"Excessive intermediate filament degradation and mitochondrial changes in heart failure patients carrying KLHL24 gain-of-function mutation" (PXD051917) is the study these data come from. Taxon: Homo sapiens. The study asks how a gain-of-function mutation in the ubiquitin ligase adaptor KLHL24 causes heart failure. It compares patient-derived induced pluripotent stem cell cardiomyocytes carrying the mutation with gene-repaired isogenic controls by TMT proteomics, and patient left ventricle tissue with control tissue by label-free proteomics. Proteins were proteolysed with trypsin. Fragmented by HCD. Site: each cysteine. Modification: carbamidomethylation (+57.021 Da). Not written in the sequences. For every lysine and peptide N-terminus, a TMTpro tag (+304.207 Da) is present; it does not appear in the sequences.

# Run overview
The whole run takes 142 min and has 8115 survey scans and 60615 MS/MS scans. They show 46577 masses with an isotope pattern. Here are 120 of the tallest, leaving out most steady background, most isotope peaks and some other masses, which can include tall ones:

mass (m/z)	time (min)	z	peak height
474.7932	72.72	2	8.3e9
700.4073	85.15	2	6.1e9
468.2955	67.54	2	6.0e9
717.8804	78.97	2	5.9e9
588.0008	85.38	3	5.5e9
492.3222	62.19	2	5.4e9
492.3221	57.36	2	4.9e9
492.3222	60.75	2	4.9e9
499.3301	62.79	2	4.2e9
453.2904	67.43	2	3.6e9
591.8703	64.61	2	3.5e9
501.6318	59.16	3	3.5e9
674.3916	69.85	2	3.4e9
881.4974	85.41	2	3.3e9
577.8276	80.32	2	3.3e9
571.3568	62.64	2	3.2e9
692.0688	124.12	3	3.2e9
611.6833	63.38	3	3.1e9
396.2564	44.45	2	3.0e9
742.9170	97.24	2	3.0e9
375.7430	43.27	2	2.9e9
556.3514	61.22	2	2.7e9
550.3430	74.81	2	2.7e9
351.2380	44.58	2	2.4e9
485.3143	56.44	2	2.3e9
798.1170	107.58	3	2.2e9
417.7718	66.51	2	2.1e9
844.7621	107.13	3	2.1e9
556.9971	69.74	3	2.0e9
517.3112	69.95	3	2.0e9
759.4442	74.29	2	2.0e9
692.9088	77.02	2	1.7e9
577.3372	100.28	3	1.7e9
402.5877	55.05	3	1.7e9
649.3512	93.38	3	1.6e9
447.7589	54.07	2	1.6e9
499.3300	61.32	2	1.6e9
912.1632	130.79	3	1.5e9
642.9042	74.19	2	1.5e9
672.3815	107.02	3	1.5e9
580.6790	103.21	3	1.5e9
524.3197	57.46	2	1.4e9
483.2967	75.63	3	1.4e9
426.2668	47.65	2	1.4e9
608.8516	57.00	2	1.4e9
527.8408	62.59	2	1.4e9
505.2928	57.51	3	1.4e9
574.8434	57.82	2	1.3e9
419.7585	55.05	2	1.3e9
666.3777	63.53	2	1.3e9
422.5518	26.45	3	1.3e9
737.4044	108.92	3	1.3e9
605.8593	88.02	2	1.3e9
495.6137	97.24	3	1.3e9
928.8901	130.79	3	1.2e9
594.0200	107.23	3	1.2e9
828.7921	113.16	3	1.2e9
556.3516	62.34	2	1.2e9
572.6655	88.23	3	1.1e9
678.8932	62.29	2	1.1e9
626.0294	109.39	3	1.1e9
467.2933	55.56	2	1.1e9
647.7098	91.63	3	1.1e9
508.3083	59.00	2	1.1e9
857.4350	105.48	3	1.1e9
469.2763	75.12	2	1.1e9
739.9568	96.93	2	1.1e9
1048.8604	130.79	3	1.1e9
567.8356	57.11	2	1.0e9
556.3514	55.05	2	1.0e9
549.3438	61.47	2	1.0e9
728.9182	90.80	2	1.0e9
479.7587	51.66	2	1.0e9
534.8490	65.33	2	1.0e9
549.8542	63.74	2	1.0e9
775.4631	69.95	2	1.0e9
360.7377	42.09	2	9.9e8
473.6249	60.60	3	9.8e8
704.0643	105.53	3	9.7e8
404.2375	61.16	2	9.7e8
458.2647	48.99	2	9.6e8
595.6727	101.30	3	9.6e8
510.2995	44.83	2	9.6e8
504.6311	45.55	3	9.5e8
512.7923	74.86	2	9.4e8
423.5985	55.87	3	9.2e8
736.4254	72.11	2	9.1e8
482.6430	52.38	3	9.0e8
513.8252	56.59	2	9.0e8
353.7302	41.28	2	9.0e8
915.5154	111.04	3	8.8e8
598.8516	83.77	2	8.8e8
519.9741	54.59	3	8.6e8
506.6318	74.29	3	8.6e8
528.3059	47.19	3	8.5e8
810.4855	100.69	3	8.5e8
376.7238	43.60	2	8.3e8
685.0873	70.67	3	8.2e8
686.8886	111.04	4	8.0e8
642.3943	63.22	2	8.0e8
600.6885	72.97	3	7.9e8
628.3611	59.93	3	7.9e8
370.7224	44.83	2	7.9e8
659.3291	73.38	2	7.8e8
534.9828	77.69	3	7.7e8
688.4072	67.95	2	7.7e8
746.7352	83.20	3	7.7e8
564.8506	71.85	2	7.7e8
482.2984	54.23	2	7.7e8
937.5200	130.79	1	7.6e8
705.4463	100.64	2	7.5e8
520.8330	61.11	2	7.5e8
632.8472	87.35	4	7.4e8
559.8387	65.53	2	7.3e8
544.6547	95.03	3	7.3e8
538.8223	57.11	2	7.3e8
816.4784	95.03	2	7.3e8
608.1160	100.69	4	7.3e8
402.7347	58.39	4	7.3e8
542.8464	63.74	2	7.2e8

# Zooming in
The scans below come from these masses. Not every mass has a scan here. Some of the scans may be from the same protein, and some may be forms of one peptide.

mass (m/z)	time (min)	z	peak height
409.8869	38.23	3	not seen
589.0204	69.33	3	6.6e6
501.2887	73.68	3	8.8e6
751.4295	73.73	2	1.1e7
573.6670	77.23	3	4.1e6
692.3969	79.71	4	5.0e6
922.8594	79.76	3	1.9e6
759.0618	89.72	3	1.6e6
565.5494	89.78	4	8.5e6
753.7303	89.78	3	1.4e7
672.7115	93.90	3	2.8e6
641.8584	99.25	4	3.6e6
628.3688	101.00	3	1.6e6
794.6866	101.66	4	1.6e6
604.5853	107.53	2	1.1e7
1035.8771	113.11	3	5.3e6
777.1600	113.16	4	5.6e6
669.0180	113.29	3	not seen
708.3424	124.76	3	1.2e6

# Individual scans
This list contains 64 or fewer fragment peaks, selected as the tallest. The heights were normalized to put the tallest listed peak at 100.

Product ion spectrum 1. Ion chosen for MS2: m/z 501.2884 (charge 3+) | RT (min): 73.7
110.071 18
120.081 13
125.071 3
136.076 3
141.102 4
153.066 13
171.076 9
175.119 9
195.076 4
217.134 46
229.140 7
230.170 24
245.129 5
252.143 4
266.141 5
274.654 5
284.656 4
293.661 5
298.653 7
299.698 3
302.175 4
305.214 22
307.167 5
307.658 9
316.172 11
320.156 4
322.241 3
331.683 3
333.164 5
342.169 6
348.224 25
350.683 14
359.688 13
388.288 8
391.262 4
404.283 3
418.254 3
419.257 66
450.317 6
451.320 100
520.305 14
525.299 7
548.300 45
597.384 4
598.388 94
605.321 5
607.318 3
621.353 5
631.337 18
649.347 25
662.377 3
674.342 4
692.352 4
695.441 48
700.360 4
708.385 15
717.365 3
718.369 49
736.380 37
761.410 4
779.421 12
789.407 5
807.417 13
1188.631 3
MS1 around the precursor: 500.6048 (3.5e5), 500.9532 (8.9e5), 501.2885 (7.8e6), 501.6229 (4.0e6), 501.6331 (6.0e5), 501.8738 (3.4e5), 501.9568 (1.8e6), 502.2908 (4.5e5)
Annotation:
- 451.32: y1
- 598.39: y2
- 299.70: y2(2+)
- 695.44: y3
- 348.22: y3(2+)
- 419.26: b1
- 548.30: b2
- 649.35: b3
- 736.38: b4
- 807.42: b5
- 418.25: y5-H2O(2+)
- 631.34: b3-H2O
- 718.37: b4-H2O
- 789.41: b5-H2O
- 391.26: a1
- 520.31: a2
- 621.35: a3
- 708.39: a4
- 779.42: a5
- 217.13: internal PF-CO
- 245.13: internal PF
- 120.08: imm F
- 305.21: tag ion
Leading candidate: NETSAPFK
ID confidence: 99%

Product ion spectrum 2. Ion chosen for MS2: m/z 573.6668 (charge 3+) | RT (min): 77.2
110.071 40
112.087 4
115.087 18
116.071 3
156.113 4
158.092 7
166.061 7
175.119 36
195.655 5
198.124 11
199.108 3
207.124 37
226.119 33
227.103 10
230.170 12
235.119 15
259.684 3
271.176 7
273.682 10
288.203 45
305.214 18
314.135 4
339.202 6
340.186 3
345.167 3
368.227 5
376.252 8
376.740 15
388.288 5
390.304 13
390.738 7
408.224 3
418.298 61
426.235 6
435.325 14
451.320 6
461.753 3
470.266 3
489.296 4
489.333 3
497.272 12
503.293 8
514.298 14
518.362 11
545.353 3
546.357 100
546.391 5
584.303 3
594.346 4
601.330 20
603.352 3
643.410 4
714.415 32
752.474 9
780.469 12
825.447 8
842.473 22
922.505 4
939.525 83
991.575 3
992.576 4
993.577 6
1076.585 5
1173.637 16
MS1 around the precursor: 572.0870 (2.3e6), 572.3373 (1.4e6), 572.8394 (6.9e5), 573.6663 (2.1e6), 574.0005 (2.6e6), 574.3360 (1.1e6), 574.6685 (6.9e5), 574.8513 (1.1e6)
Annotation:
- 175.12: y1
- 288.20: y2
- 514.30: y4
- 601.33: y5
- 714.42: y6
- 842.47: y7
- 939.53: y8
- 470.27: y8(2+)
- 1076.59: y9
- 1173.64: y10
- 418.30: b1
- 546.36: b2
- 643.41: b3
- 780.47: b4
- 390.74: b4(2+)
- 503.29: b6(2+)
- 603.35: b8(2+)
- 158.09: y1-NH3
- 271.18: y2-NH3
- 497.27: y4-NH3
- 584.30: y5-NH3
- 825.45: y7-NH3
- 922.51: y8-NH3
- 461.75: y8-NH3(2+)
- 594.35: b8-H2O(2+)
- 390.30: a1
- 518.36: a2
- 752.47: a4
- 198.12: internal QP-CO
- 199.11: internal PE-CO
- 207.12: internal PH-CO
- 226.12: internal QP
- 227.10: internal PE
- 235.12: internal PH
- 314.14: internal SPE
- 339.20: internal PQL
- 340.19: internal PEI
- 426.24: internal PQLS
- 110.07: imm H
- 112.09: imm R-NH3
- 305.21: tag ion
Leading candidate: LQPHPQLSPEIR
ID confidence: 99%

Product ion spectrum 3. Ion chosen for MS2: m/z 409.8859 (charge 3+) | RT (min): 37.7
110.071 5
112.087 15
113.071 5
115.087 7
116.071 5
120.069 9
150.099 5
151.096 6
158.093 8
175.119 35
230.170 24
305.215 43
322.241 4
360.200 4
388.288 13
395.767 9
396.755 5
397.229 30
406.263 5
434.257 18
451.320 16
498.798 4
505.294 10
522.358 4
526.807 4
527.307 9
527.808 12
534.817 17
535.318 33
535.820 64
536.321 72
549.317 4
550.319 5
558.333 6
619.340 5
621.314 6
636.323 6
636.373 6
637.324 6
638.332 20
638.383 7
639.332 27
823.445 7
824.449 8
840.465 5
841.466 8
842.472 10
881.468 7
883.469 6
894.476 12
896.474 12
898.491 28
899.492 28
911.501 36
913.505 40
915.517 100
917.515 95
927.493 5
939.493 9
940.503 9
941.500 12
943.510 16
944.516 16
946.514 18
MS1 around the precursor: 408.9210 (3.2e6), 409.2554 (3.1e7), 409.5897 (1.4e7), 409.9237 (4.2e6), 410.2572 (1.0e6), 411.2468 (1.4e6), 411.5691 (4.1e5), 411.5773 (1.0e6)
Annotation: -
Leading candidate: unidentified

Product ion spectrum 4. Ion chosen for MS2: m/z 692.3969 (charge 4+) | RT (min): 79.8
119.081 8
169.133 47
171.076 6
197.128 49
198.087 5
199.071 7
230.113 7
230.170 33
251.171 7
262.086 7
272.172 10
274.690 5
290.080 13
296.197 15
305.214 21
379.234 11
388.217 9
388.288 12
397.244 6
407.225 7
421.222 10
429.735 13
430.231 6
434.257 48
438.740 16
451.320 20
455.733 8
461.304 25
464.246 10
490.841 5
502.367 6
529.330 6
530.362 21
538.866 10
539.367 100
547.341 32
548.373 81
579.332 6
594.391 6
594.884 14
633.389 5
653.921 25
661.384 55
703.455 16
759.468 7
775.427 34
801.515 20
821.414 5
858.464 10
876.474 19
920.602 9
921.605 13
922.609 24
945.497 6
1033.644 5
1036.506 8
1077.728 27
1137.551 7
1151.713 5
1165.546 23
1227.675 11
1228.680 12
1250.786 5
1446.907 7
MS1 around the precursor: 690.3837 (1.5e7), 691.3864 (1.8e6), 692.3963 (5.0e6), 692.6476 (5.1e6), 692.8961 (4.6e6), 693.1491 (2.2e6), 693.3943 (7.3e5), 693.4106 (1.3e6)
Annotation:
- 451.32: y1
- 548.37: y2
- 274.69: y2(2+)
- 490.84: y3(2+)
- 1077.73: y4
- 539.37: y4(2+)
- 653.92: y6(2+)
- 703.46: y7(2+)
- 801.52: y9(2+)
- 434.26: b1
- 547.34: b2
- 661.38: b3
- 775.43: b4
- 876.47: b5
- 1036.51: b6
- 1165.55: b7
- 530.36: y2-H2O
- 594.88: y5-NH3(2+)
- 529.33: b2-H2O
- 858.46: b5-H2O
- 633.39: a3
- 1137.55: a7
- 169.13: internal PV-CO
- 197.13: internal PV
- 230.11: internal TQ
- 262.09: internal TC
- 290.08: internal CE
- 296.20: internal PVV
- 397.24: internal PVVT
- 759.47: internal TQPK
- 305.21: tag ion
Leading candidate: ELNNTCEPVVTQPKPK
ID confidence: 99%

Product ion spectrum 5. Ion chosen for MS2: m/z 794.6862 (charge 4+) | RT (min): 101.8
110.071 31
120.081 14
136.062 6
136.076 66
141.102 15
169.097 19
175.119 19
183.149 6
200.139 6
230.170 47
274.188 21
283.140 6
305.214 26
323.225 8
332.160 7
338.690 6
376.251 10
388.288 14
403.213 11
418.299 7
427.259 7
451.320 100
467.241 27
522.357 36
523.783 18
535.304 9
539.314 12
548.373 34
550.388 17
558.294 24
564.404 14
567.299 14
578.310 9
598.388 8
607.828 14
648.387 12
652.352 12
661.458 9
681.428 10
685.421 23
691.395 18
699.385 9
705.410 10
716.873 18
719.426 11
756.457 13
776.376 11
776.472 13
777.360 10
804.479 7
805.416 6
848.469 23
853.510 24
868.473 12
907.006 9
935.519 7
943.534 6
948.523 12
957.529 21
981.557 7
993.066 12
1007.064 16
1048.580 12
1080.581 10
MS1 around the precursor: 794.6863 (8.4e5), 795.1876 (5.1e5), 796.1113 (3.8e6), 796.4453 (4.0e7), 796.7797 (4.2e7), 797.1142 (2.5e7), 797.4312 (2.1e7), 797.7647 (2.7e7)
Annotation:
- 451.32: y1
- 522.36: y2
- 685.42: y3
- 756.46: y4
- 853.51: y5
- 427.26: y5(2+)
- 535.30: b2
- 648.39: b3
- 719.43: b4
- 848.47: b5
- 907.01: b14(2+)
- 957.53: b15(2+)
- 1007.06: b16(2+)
- 1080.58: b17(2+)
- 948.52: b15-H2O(2+)
- 332.16: internal YPA
- 136.08: imm Y
- 305.21: tag ion
Leading candidate: TELAEPIAIRPTSETVM[+15.9949]YPAYAK
ID confidence: 99%

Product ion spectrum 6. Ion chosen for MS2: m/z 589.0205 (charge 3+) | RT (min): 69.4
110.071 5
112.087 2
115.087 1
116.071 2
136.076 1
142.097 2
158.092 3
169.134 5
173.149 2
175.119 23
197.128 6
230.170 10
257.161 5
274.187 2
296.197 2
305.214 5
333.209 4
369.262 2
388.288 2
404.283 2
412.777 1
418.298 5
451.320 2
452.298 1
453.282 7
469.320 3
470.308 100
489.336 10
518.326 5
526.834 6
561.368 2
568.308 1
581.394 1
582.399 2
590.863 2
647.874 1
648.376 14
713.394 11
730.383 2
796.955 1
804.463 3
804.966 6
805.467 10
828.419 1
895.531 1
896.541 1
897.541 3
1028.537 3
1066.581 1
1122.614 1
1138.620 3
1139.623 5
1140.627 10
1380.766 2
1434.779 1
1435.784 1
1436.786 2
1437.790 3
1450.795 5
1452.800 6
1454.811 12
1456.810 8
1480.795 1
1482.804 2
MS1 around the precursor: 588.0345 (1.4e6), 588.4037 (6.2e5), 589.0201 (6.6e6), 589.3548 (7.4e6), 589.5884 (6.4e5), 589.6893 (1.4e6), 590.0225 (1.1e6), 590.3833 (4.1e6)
Annotation:
- 175.12: y1
- 274.19: y2
- 470.31: y4
- 713.39: y6
- 828.42: y7
- 1028.54: y9
- 369.26: b1(2+)
- 412.78: b2(2+)
- 469.32: b3(2+)
- 526.83: b4(2+)
- 590.86: b5(2+)
- 648.38: b6(2+)
- 158.09: y1-NH3
- 257.16: y2-NH3
- 452.30: y4-H2O
- 453.28: y4-NH3
- 568.31: y5-NH3
- 169.13: internal PV-CO
- 197.13: internal PV
- 296.20: internal PVV
- 112.09: imm R-NH3
- 305.21: tag ion
Leading candidate: KSLDQDPVVR
ID confidence: 99%

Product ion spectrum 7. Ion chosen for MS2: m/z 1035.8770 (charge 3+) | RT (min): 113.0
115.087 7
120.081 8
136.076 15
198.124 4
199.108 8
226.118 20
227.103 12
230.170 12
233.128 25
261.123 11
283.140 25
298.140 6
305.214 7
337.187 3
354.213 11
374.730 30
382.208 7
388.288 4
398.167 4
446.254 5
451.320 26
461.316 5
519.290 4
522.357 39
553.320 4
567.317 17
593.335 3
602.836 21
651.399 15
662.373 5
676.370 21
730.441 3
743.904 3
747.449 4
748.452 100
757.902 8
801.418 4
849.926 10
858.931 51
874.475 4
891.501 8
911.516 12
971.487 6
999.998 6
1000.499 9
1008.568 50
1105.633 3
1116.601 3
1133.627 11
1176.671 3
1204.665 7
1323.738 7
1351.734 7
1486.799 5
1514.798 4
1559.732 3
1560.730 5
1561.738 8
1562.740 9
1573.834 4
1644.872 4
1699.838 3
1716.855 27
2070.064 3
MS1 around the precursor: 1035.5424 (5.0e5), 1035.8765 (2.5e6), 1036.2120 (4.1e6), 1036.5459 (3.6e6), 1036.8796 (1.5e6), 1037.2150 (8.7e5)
Annotation:
- 451.32: y1
- 522.36: y2
- 651.40: y3
- 748.45: y4
- 374.73: y4(2+)
- 911.52: y5
- 1008.57: y6
- 461.32: b1
- 891.50: b5
- 446.25: b5(2+)
- 1133.63: b7
- 567.32: b7(2+)
- 1204.67: b8
- 602.84: b8(2+)
- 1351.73: b9
- 676.37: b9(2+)
- 1514.80: b10
- 757.90: b10(2+)
- 801.42: b11(2+)
- 1716.86: b12
- 858.93: b12(2+)
- 971.49: b14(2+)
- 1000.00: b15(2+)
- 730.44: y4-H2O
- 874.48: b5-NH3
- 1116.60: b7-NH3
- 1699.84: b12-NH3
- 849.93: b12-H2O(2+)
- 1105.63: a7
- 1176.67: a8
- 1323.74: a9
- 1486.80: a10
- 198.12: internal PQ-CO
- 199.11: internal PE-CO
- 226.12: internal PQ
- 227.10: internal PE
- 233.13: internal PY-CO
- 261.12: internal PY
- 283.14: internal PQG
- 298.14: internal PEA
- 382.21: internal PQGV
- 398.17: internal DPQG
- 120.08: imm F
- 136.08: imm Y
- 305.21: tag ion
- 1000.50: b15(2+) 13C
Leading candidate: RGPFELEAFYSDPQGVPYPEAK
ID confidence: 99%

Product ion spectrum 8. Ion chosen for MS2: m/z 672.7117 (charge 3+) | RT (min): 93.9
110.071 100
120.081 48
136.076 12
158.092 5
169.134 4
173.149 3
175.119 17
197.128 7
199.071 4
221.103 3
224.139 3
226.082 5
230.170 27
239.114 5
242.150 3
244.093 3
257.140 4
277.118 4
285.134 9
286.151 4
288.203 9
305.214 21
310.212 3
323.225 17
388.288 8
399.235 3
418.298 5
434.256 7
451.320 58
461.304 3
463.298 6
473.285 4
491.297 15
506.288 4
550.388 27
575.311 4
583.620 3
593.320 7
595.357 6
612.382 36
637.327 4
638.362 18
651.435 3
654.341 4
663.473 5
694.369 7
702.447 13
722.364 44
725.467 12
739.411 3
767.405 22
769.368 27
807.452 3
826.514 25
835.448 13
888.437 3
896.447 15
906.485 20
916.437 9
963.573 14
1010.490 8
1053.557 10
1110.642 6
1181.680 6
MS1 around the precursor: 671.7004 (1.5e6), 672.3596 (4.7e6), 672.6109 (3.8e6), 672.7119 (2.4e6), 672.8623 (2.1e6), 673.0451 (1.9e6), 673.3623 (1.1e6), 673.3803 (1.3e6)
Annotation:
- 175.12: y1
- 612.38: y5
- 725.47: y6
- 826.51: y7
- 963.57: y8
- 1110.64: y9
- 1181.68: y10
- 506.29: b3
- 593.32: b4
- 722.36: b5
- 835.45: b6
- 906.49: b7
- 1053.56: b8
- 158.09: y1-NH3
- 286.15: y2-NH3
- 399.24: y3-NH3
- 595.36: y5-NH3
- 473.29: y8-H2O(2+)
- 575.31: b4-H2O
- 637.33: b10-H2O(2+)
- 694.37: a5
- 807.45: a6
- 169.13: internal PV-CO
- 197.13: internal PV
- 221.10: internal HT-H2O
- 239.11: internal HT
- 242.15: internal IQ
- 257.14: internal FH-CO
- 285.13: internal FH
- 310.21: internal IPV
- 110.07: imm H
- 120.08: imm F
- 305.21: tag ion
Leading candidate: GGSSEIAFHTIPVIQR
ID confidence: 99%

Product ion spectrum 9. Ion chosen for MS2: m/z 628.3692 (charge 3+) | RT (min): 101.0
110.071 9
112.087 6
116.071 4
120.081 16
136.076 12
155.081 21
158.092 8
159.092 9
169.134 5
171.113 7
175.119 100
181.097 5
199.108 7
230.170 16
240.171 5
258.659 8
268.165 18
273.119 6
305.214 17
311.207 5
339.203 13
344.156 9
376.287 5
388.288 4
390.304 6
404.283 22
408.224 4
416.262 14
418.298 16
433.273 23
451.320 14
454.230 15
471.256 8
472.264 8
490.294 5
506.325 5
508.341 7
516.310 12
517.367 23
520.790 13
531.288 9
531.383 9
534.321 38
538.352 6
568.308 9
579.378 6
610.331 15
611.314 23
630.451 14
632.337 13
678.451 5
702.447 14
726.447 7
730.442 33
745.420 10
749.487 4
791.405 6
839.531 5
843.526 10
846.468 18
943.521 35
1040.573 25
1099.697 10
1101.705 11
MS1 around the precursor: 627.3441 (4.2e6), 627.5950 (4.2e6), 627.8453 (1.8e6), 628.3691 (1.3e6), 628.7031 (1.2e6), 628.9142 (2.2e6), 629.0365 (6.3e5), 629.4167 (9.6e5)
Annotation:
- 175.12: y1
- 416.26: y3
- 531.29: y4
- 632.34: y5
- 745.42: y6
- 846.47: y7
- 943.52: y8
- 472.26: y8(2+)
- 1040.57: y9
- 520.79: y9(2+)
- 433.27: b1
- 534.32: b2
- 730.44: b4
- 843.53: b5
- 158.09: y1-NH3
- 516.31: b2-H2O
- 506.33: a2
- 702.45: a4
- 171.11: internal TP-CO
- 181.10: internal TP-H2O
- 199.11: internal TP
- 112.09: imm R-NH3
- 305.21: tag ion
Leading candidate: QTPVLPPTITDQIR
ID confidence: 99%

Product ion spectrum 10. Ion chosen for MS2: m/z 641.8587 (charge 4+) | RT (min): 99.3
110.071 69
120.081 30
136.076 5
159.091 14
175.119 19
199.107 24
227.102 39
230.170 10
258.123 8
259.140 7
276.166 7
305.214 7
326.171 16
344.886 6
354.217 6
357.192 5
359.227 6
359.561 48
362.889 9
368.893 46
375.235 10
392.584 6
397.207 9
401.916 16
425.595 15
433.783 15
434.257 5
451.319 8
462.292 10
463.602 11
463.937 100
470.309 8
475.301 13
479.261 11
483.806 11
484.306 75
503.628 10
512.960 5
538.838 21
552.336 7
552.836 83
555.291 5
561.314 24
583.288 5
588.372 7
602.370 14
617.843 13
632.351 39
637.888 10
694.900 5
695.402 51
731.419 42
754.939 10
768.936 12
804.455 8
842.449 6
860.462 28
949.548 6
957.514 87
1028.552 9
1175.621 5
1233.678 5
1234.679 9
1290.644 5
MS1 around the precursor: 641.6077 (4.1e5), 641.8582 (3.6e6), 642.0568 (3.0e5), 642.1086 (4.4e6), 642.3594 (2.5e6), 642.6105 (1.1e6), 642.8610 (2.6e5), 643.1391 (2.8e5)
Annotation:
- 175.12: y1
- 276.17: y2
- 375.24: y3
- 561.31: y4
- 632.35: y5
- 731.42: y6
- 860.46: y7
- 957.51: y8
- 479.26: y8(2+)
- 1028.55: y9
- 1175.62: y10
- 1290.64: y11
- 434.26: b1
- 433.78: b2(2+)
- 484.31: b3(2+)
- 552.84: b4(2+)
- 368.89: b4(3+)
- 602.37: b5(2+)
- 401.92: b5(3+)
- 637.89: b6(2+)
- 425.60: b6(3+)
- 695.40: b7(2+)
- 463.94: b7(3+)
- 768.94: b8(2+)
- 512.96: b8(3+)
- 804.46: b9(2+)
- 259.14: y2-NH3
- 842.45: y7-H2O
- 475.30: b3-H2O(2+)
- 199.11: internal PE-CO
- 227.10: internal PE
- 258.12: internal AW
- 326.17: internal PEV
- 357.19: internal VAW
- 397.21: internal APEV
- 583.29: internal PEVAW
- 110.07: imm H
- 120.08: imm F
- 159.09: imm W
- 305.21: tag ion
Leading candidate: EKTHVADFAPEVAWVTR
ID confidence: 99%

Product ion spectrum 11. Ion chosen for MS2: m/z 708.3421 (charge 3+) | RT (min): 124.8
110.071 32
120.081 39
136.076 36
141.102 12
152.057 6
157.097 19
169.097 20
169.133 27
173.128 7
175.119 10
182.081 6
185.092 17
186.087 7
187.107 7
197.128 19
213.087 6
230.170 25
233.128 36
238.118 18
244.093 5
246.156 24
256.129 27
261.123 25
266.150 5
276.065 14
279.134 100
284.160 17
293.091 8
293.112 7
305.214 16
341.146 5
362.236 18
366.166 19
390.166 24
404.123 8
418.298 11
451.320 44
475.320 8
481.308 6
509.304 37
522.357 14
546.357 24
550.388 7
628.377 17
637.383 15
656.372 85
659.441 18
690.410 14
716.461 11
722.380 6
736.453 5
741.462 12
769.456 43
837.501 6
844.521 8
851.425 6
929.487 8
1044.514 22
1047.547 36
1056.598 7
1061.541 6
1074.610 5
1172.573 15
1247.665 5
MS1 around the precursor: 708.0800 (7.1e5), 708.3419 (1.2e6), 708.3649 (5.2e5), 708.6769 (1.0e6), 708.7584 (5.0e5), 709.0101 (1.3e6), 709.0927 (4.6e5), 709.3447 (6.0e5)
Annotation:
- 182.08: y1
- 279.13: y2
- 366.17: y3
- 362.24: b1
- 509.30: b2
- 656.37: b3
- 769.46: b4
- 929.49: b5
- 1044.51: b6
- 1172.57: b7
- 261.12: y2-H2O
- 481.31: a2
- 628.38: a3
- 741.46: a4
- 266.15: internal PVS-H2O
- 284.16: internal PVS
- 341.15: internal DQP
- 390.17: internal PYE
- 404.12: internal CDQ
- 120.08: imm F
- 136.08: imm Y
- 305.21: tag ion
Leading candidate: GFFICDQPYEPVSPY
ID confidence: 99%

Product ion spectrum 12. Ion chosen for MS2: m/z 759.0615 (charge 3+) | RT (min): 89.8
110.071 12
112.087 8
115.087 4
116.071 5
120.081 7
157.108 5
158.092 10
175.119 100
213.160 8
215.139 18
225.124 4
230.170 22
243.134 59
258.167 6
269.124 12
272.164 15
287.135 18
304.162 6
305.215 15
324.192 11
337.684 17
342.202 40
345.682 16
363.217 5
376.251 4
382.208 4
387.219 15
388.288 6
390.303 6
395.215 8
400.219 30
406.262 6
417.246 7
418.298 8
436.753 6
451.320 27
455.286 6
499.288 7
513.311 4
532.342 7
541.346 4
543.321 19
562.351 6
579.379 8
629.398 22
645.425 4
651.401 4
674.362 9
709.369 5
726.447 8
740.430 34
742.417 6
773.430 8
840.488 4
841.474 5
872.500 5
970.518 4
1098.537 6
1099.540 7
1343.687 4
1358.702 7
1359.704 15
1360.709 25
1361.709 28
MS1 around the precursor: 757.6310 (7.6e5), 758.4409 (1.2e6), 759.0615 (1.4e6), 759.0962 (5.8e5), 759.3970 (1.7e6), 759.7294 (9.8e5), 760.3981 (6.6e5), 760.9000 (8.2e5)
Annotation:
- 451.32: y1
- 579.38: y2
- 726.45: y3
- 841.47: y4
- 970.52: y5
- 406.26: b1
- 543.32: b2
- 272.16: b2(2+)
- 674.36: b3
- 337.68: b3(2+)
- 773.43: b4
- 387.22: b4(2+)
- 872.50: b5
- 436.75: b5(2+)
- 562.35: y2-NH3
- 1099.54: y6-H2O
- 269.12: internal ANT-H2O
- 287.14: internal ANT
- 110.07: imm H
- 120.08: imm F
- 305.22: tag ion
Leading candidate: THMVVANTM[+15.9949]EDFQK
ID confidence: 99%

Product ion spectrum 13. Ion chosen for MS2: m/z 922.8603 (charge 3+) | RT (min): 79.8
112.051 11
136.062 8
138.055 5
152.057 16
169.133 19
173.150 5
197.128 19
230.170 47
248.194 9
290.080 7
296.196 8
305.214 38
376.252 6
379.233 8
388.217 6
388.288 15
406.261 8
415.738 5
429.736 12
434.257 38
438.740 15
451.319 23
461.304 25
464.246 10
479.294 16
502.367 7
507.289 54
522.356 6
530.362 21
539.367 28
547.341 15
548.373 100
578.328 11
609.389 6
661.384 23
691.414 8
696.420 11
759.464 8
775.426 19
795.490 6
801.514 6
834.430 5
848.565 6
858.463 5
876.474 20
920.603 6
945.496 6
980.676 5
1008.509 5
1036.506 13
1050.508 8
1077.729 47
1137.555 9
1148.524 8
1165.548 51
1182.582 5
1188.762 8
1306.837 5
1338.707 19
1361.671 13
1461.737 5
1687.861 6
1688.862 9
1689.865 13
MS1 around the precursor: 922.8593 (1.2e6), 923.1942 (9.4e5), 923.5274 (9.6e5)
Same neutral mass as scan 4, in a different charge state and at about the same time. Recurring here: that scan's b5, b6, b7, y1, y2, y4, y4(2+) and y9(2+).
Annotation:
- 451.32: y1
- 548.37: y2
- 980.68: y3
- 1077.73: y4
- 539.37: y4(2+)
- 1306.84: y6
- 801.51: y9(2+)
- 434.26: b1
- 547.34: b2
- 661.38: b3
- 775.43: b4
- 876.47: b5
- 1036.51: b6
- 1165.55: b7
- 1361.67: b9
- 530.36: y2-H2O
- 1188.76: y5-NH3
- 858.46: b5-H2O
- 1148.52: b7-NH3
- 406.26: a1
- 1008.51: a6
- 1137.56: a7
- 169.13: internal PV-CO
- 197.13: internal PV
- 290.08: internal CE
- 296.20: internal PVV
- 759.46: internal TQPK
- 305.21: tag ion
Leading candidate: ELNNTCEPVVTQPKPK
ID confidence: 99%

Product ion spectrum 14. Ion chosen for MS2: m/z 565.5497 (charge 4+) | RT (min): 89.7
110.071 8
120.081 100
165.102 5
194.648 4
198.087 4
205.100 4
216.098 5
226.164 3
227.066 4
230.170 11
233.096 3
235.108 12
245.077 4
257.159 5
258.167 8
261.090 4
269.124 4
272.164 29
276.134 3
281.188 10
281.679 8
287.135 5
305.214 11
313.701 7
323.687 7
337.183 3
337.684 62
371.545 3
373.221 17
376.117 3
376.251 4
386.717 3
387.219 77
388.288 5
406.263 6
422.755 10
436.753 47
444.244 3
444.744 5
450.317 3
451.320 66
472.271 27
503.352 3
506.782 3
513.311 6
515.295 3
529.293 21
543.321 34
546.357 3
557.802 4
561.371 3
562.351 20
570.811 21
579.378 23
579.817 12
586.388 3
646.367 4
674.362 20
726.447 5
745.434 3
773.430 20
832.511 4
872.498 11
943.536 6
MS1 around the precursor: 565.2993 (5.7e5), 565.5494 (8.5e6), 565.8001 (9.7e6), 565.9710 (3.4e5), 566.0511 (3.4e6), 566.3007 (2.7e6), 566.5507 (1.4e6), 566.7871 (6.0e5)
Relative to scan 12, the neutral mass is about 15.99 Da lighter. Shared peaks include that scan's b3(2+), b4, b4(2+), b5, b5(2+), y1, y2 and y3.
Annotation:
- 451.32: y1
- 226.16: y1(2+)
- 579.38: y2
- 726.45: y3
- 406.26: b1
- 543.32: b2
- 272.16: b2(2+)
- 674.36: b3
- 337.68: b3(2+)
- 773.43: b4
- 387.22: b4(2+)
- 872.50: b5
- 436.75: b5(2+)
- 943.54: b6
- 472.27: b6(2+)
- 529.29: b7(2+)
- 579.82: b8(2+)
- 561.37: y2-H2O
- 562.35: y2-NH3
- 281.68: y2-NH3(2+)
- 570.81: b8-H2O(2+)
- 646.37: a3
- 745.43: a4
- 198.09: internal NT-H2O
- 205.10: internal TM-CO
- 216.10: internal NT
- 227.07: internal ED-H2O
- 233.10: internal TM
- 245.08: internal ED
- 261.09: internal ME
- 269.12: internal ANT-H2O
- 276.13: internal FQ
- 287.14: internal ANT
- 376.12: internal MED
- 110.07: imm H
- 120.08: imm F
- 305.21: tag ion
Leading candidate: THMVVANTMEDFQK
ID confidence: 99%

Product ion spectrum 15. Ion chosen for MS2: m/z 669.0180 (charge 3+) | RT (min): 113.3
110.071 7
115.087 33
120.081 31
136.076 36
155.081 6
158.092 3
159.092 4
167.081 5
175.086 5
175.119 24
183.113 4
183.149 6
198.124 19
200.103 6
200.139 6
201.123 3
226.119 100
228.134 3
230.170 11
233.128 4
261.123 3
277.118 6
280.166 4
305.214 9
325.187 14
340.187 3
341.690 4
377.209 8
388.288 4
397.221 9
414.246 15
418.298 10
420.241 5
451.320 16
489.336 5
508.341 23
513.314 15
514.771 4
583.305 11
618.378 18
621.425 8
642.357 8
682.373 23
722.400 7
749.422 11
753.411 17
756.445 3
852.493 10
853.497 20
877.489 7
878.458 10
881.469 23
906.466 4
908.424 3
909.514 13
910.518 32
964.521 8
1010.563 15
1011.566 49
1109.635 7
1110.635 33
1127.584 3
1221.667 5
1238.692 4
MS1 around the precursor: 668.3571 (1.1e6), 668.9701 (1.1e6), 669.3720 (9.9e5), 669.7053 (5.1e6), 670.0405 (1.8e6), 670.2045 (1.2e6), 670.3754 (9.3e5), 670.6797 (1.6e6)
Annotation:
- 175.12: y1
- 877.49: y8
- 964.52: y9
- 1127.58: y10
- 418.30: b1
- 489.34: b2
- 618.38: b3
- 749.42: b4
- 878.46: b5
- 158.09: y1-NH3
- 120.08: imm F
- 136.08: imm Y
- 305.21: tag ion
Leading candidate: IAEMEYSGANSIFLR
ID confidence: 99%
Likely also present: DYVAQFEASALGK/3 at m/z 669.71, with y1 451.32, y2 508.34, b2 583.31, y3 621.43, b3 682.37, b4 753.41, b5 881.47

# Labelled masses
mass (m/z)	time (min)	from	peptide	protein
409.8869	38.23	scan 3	unlabelled	-
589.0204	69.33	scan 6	KSLDQDPVVR	HSPH1
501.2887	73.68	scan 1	NETSAPFK	EPRS1
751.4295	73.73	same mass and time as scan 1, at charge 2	NETSAPFK	EPRS1
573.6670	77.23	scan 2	LQPHPQLSPEIR	BYSL
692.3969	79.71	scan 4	ELNNTCEPVVTQPKPK	HSPH1
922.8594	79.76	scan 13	ELNNTCEPVVTQPKPK	HSPH1
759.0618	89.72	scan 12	THMVVANTM[+15.9949]EDFQK	EPRS1
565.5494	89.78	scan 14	THMVVANTMEDFQK	EPRS1
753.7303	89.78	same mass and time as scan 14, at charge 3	THMVVANTMEDFQK	EPRS1
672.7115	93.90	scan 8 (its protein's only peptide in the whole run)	GGSSEIAFHTIPVIQR	RETSAT (rests on one peptide)
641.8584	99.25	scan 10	EKTHVADFAPEVAWVTR	EPRS1
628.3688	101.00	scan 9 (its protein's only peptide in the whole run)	QTPVLPPTITDQIR	GTF2H4 (rests on one peptide)
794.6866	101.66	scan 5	TELAEPIAIRPTSETVM[+15.9949]YPAYAK	EPRS1
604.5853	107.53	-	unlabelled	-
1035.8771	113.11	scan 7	RGPFELEAFYSDPQGVPYPEAK	HSPH1
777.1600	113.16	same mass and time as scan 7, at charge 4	RGPFELEAFYSDPQGVPYPEAK	HSPH1
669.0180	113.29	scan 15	IAEMEYSGANSIFLR	BYSL
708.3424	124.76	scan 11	GFFICDQPYEPVSPY	EPRS1

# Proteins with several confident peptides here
- Scans 1, 5, 10, 11, 12 and 14: 5 peptides of Bifunctional glutamate/proline--tRNA ligase (EPRS1, P07814). These scans cover residues 676-690, 726-733, 1090-1106, 1110-1132 and 1422-1435 of its 1512 residues.
- Scans 2 and 15: 2 peptides of Bystin (BYSL, Q13895). These scans cover residues 329-343 and 407-418 of its 437 residues.
- Scans 4, 6, 7 and 13: 3 peptides of Heat shock protein 105 kDa (HSPH1, Q92598). These scans cover residues 437-458, 772-781 and 791-806 of its 858 residues.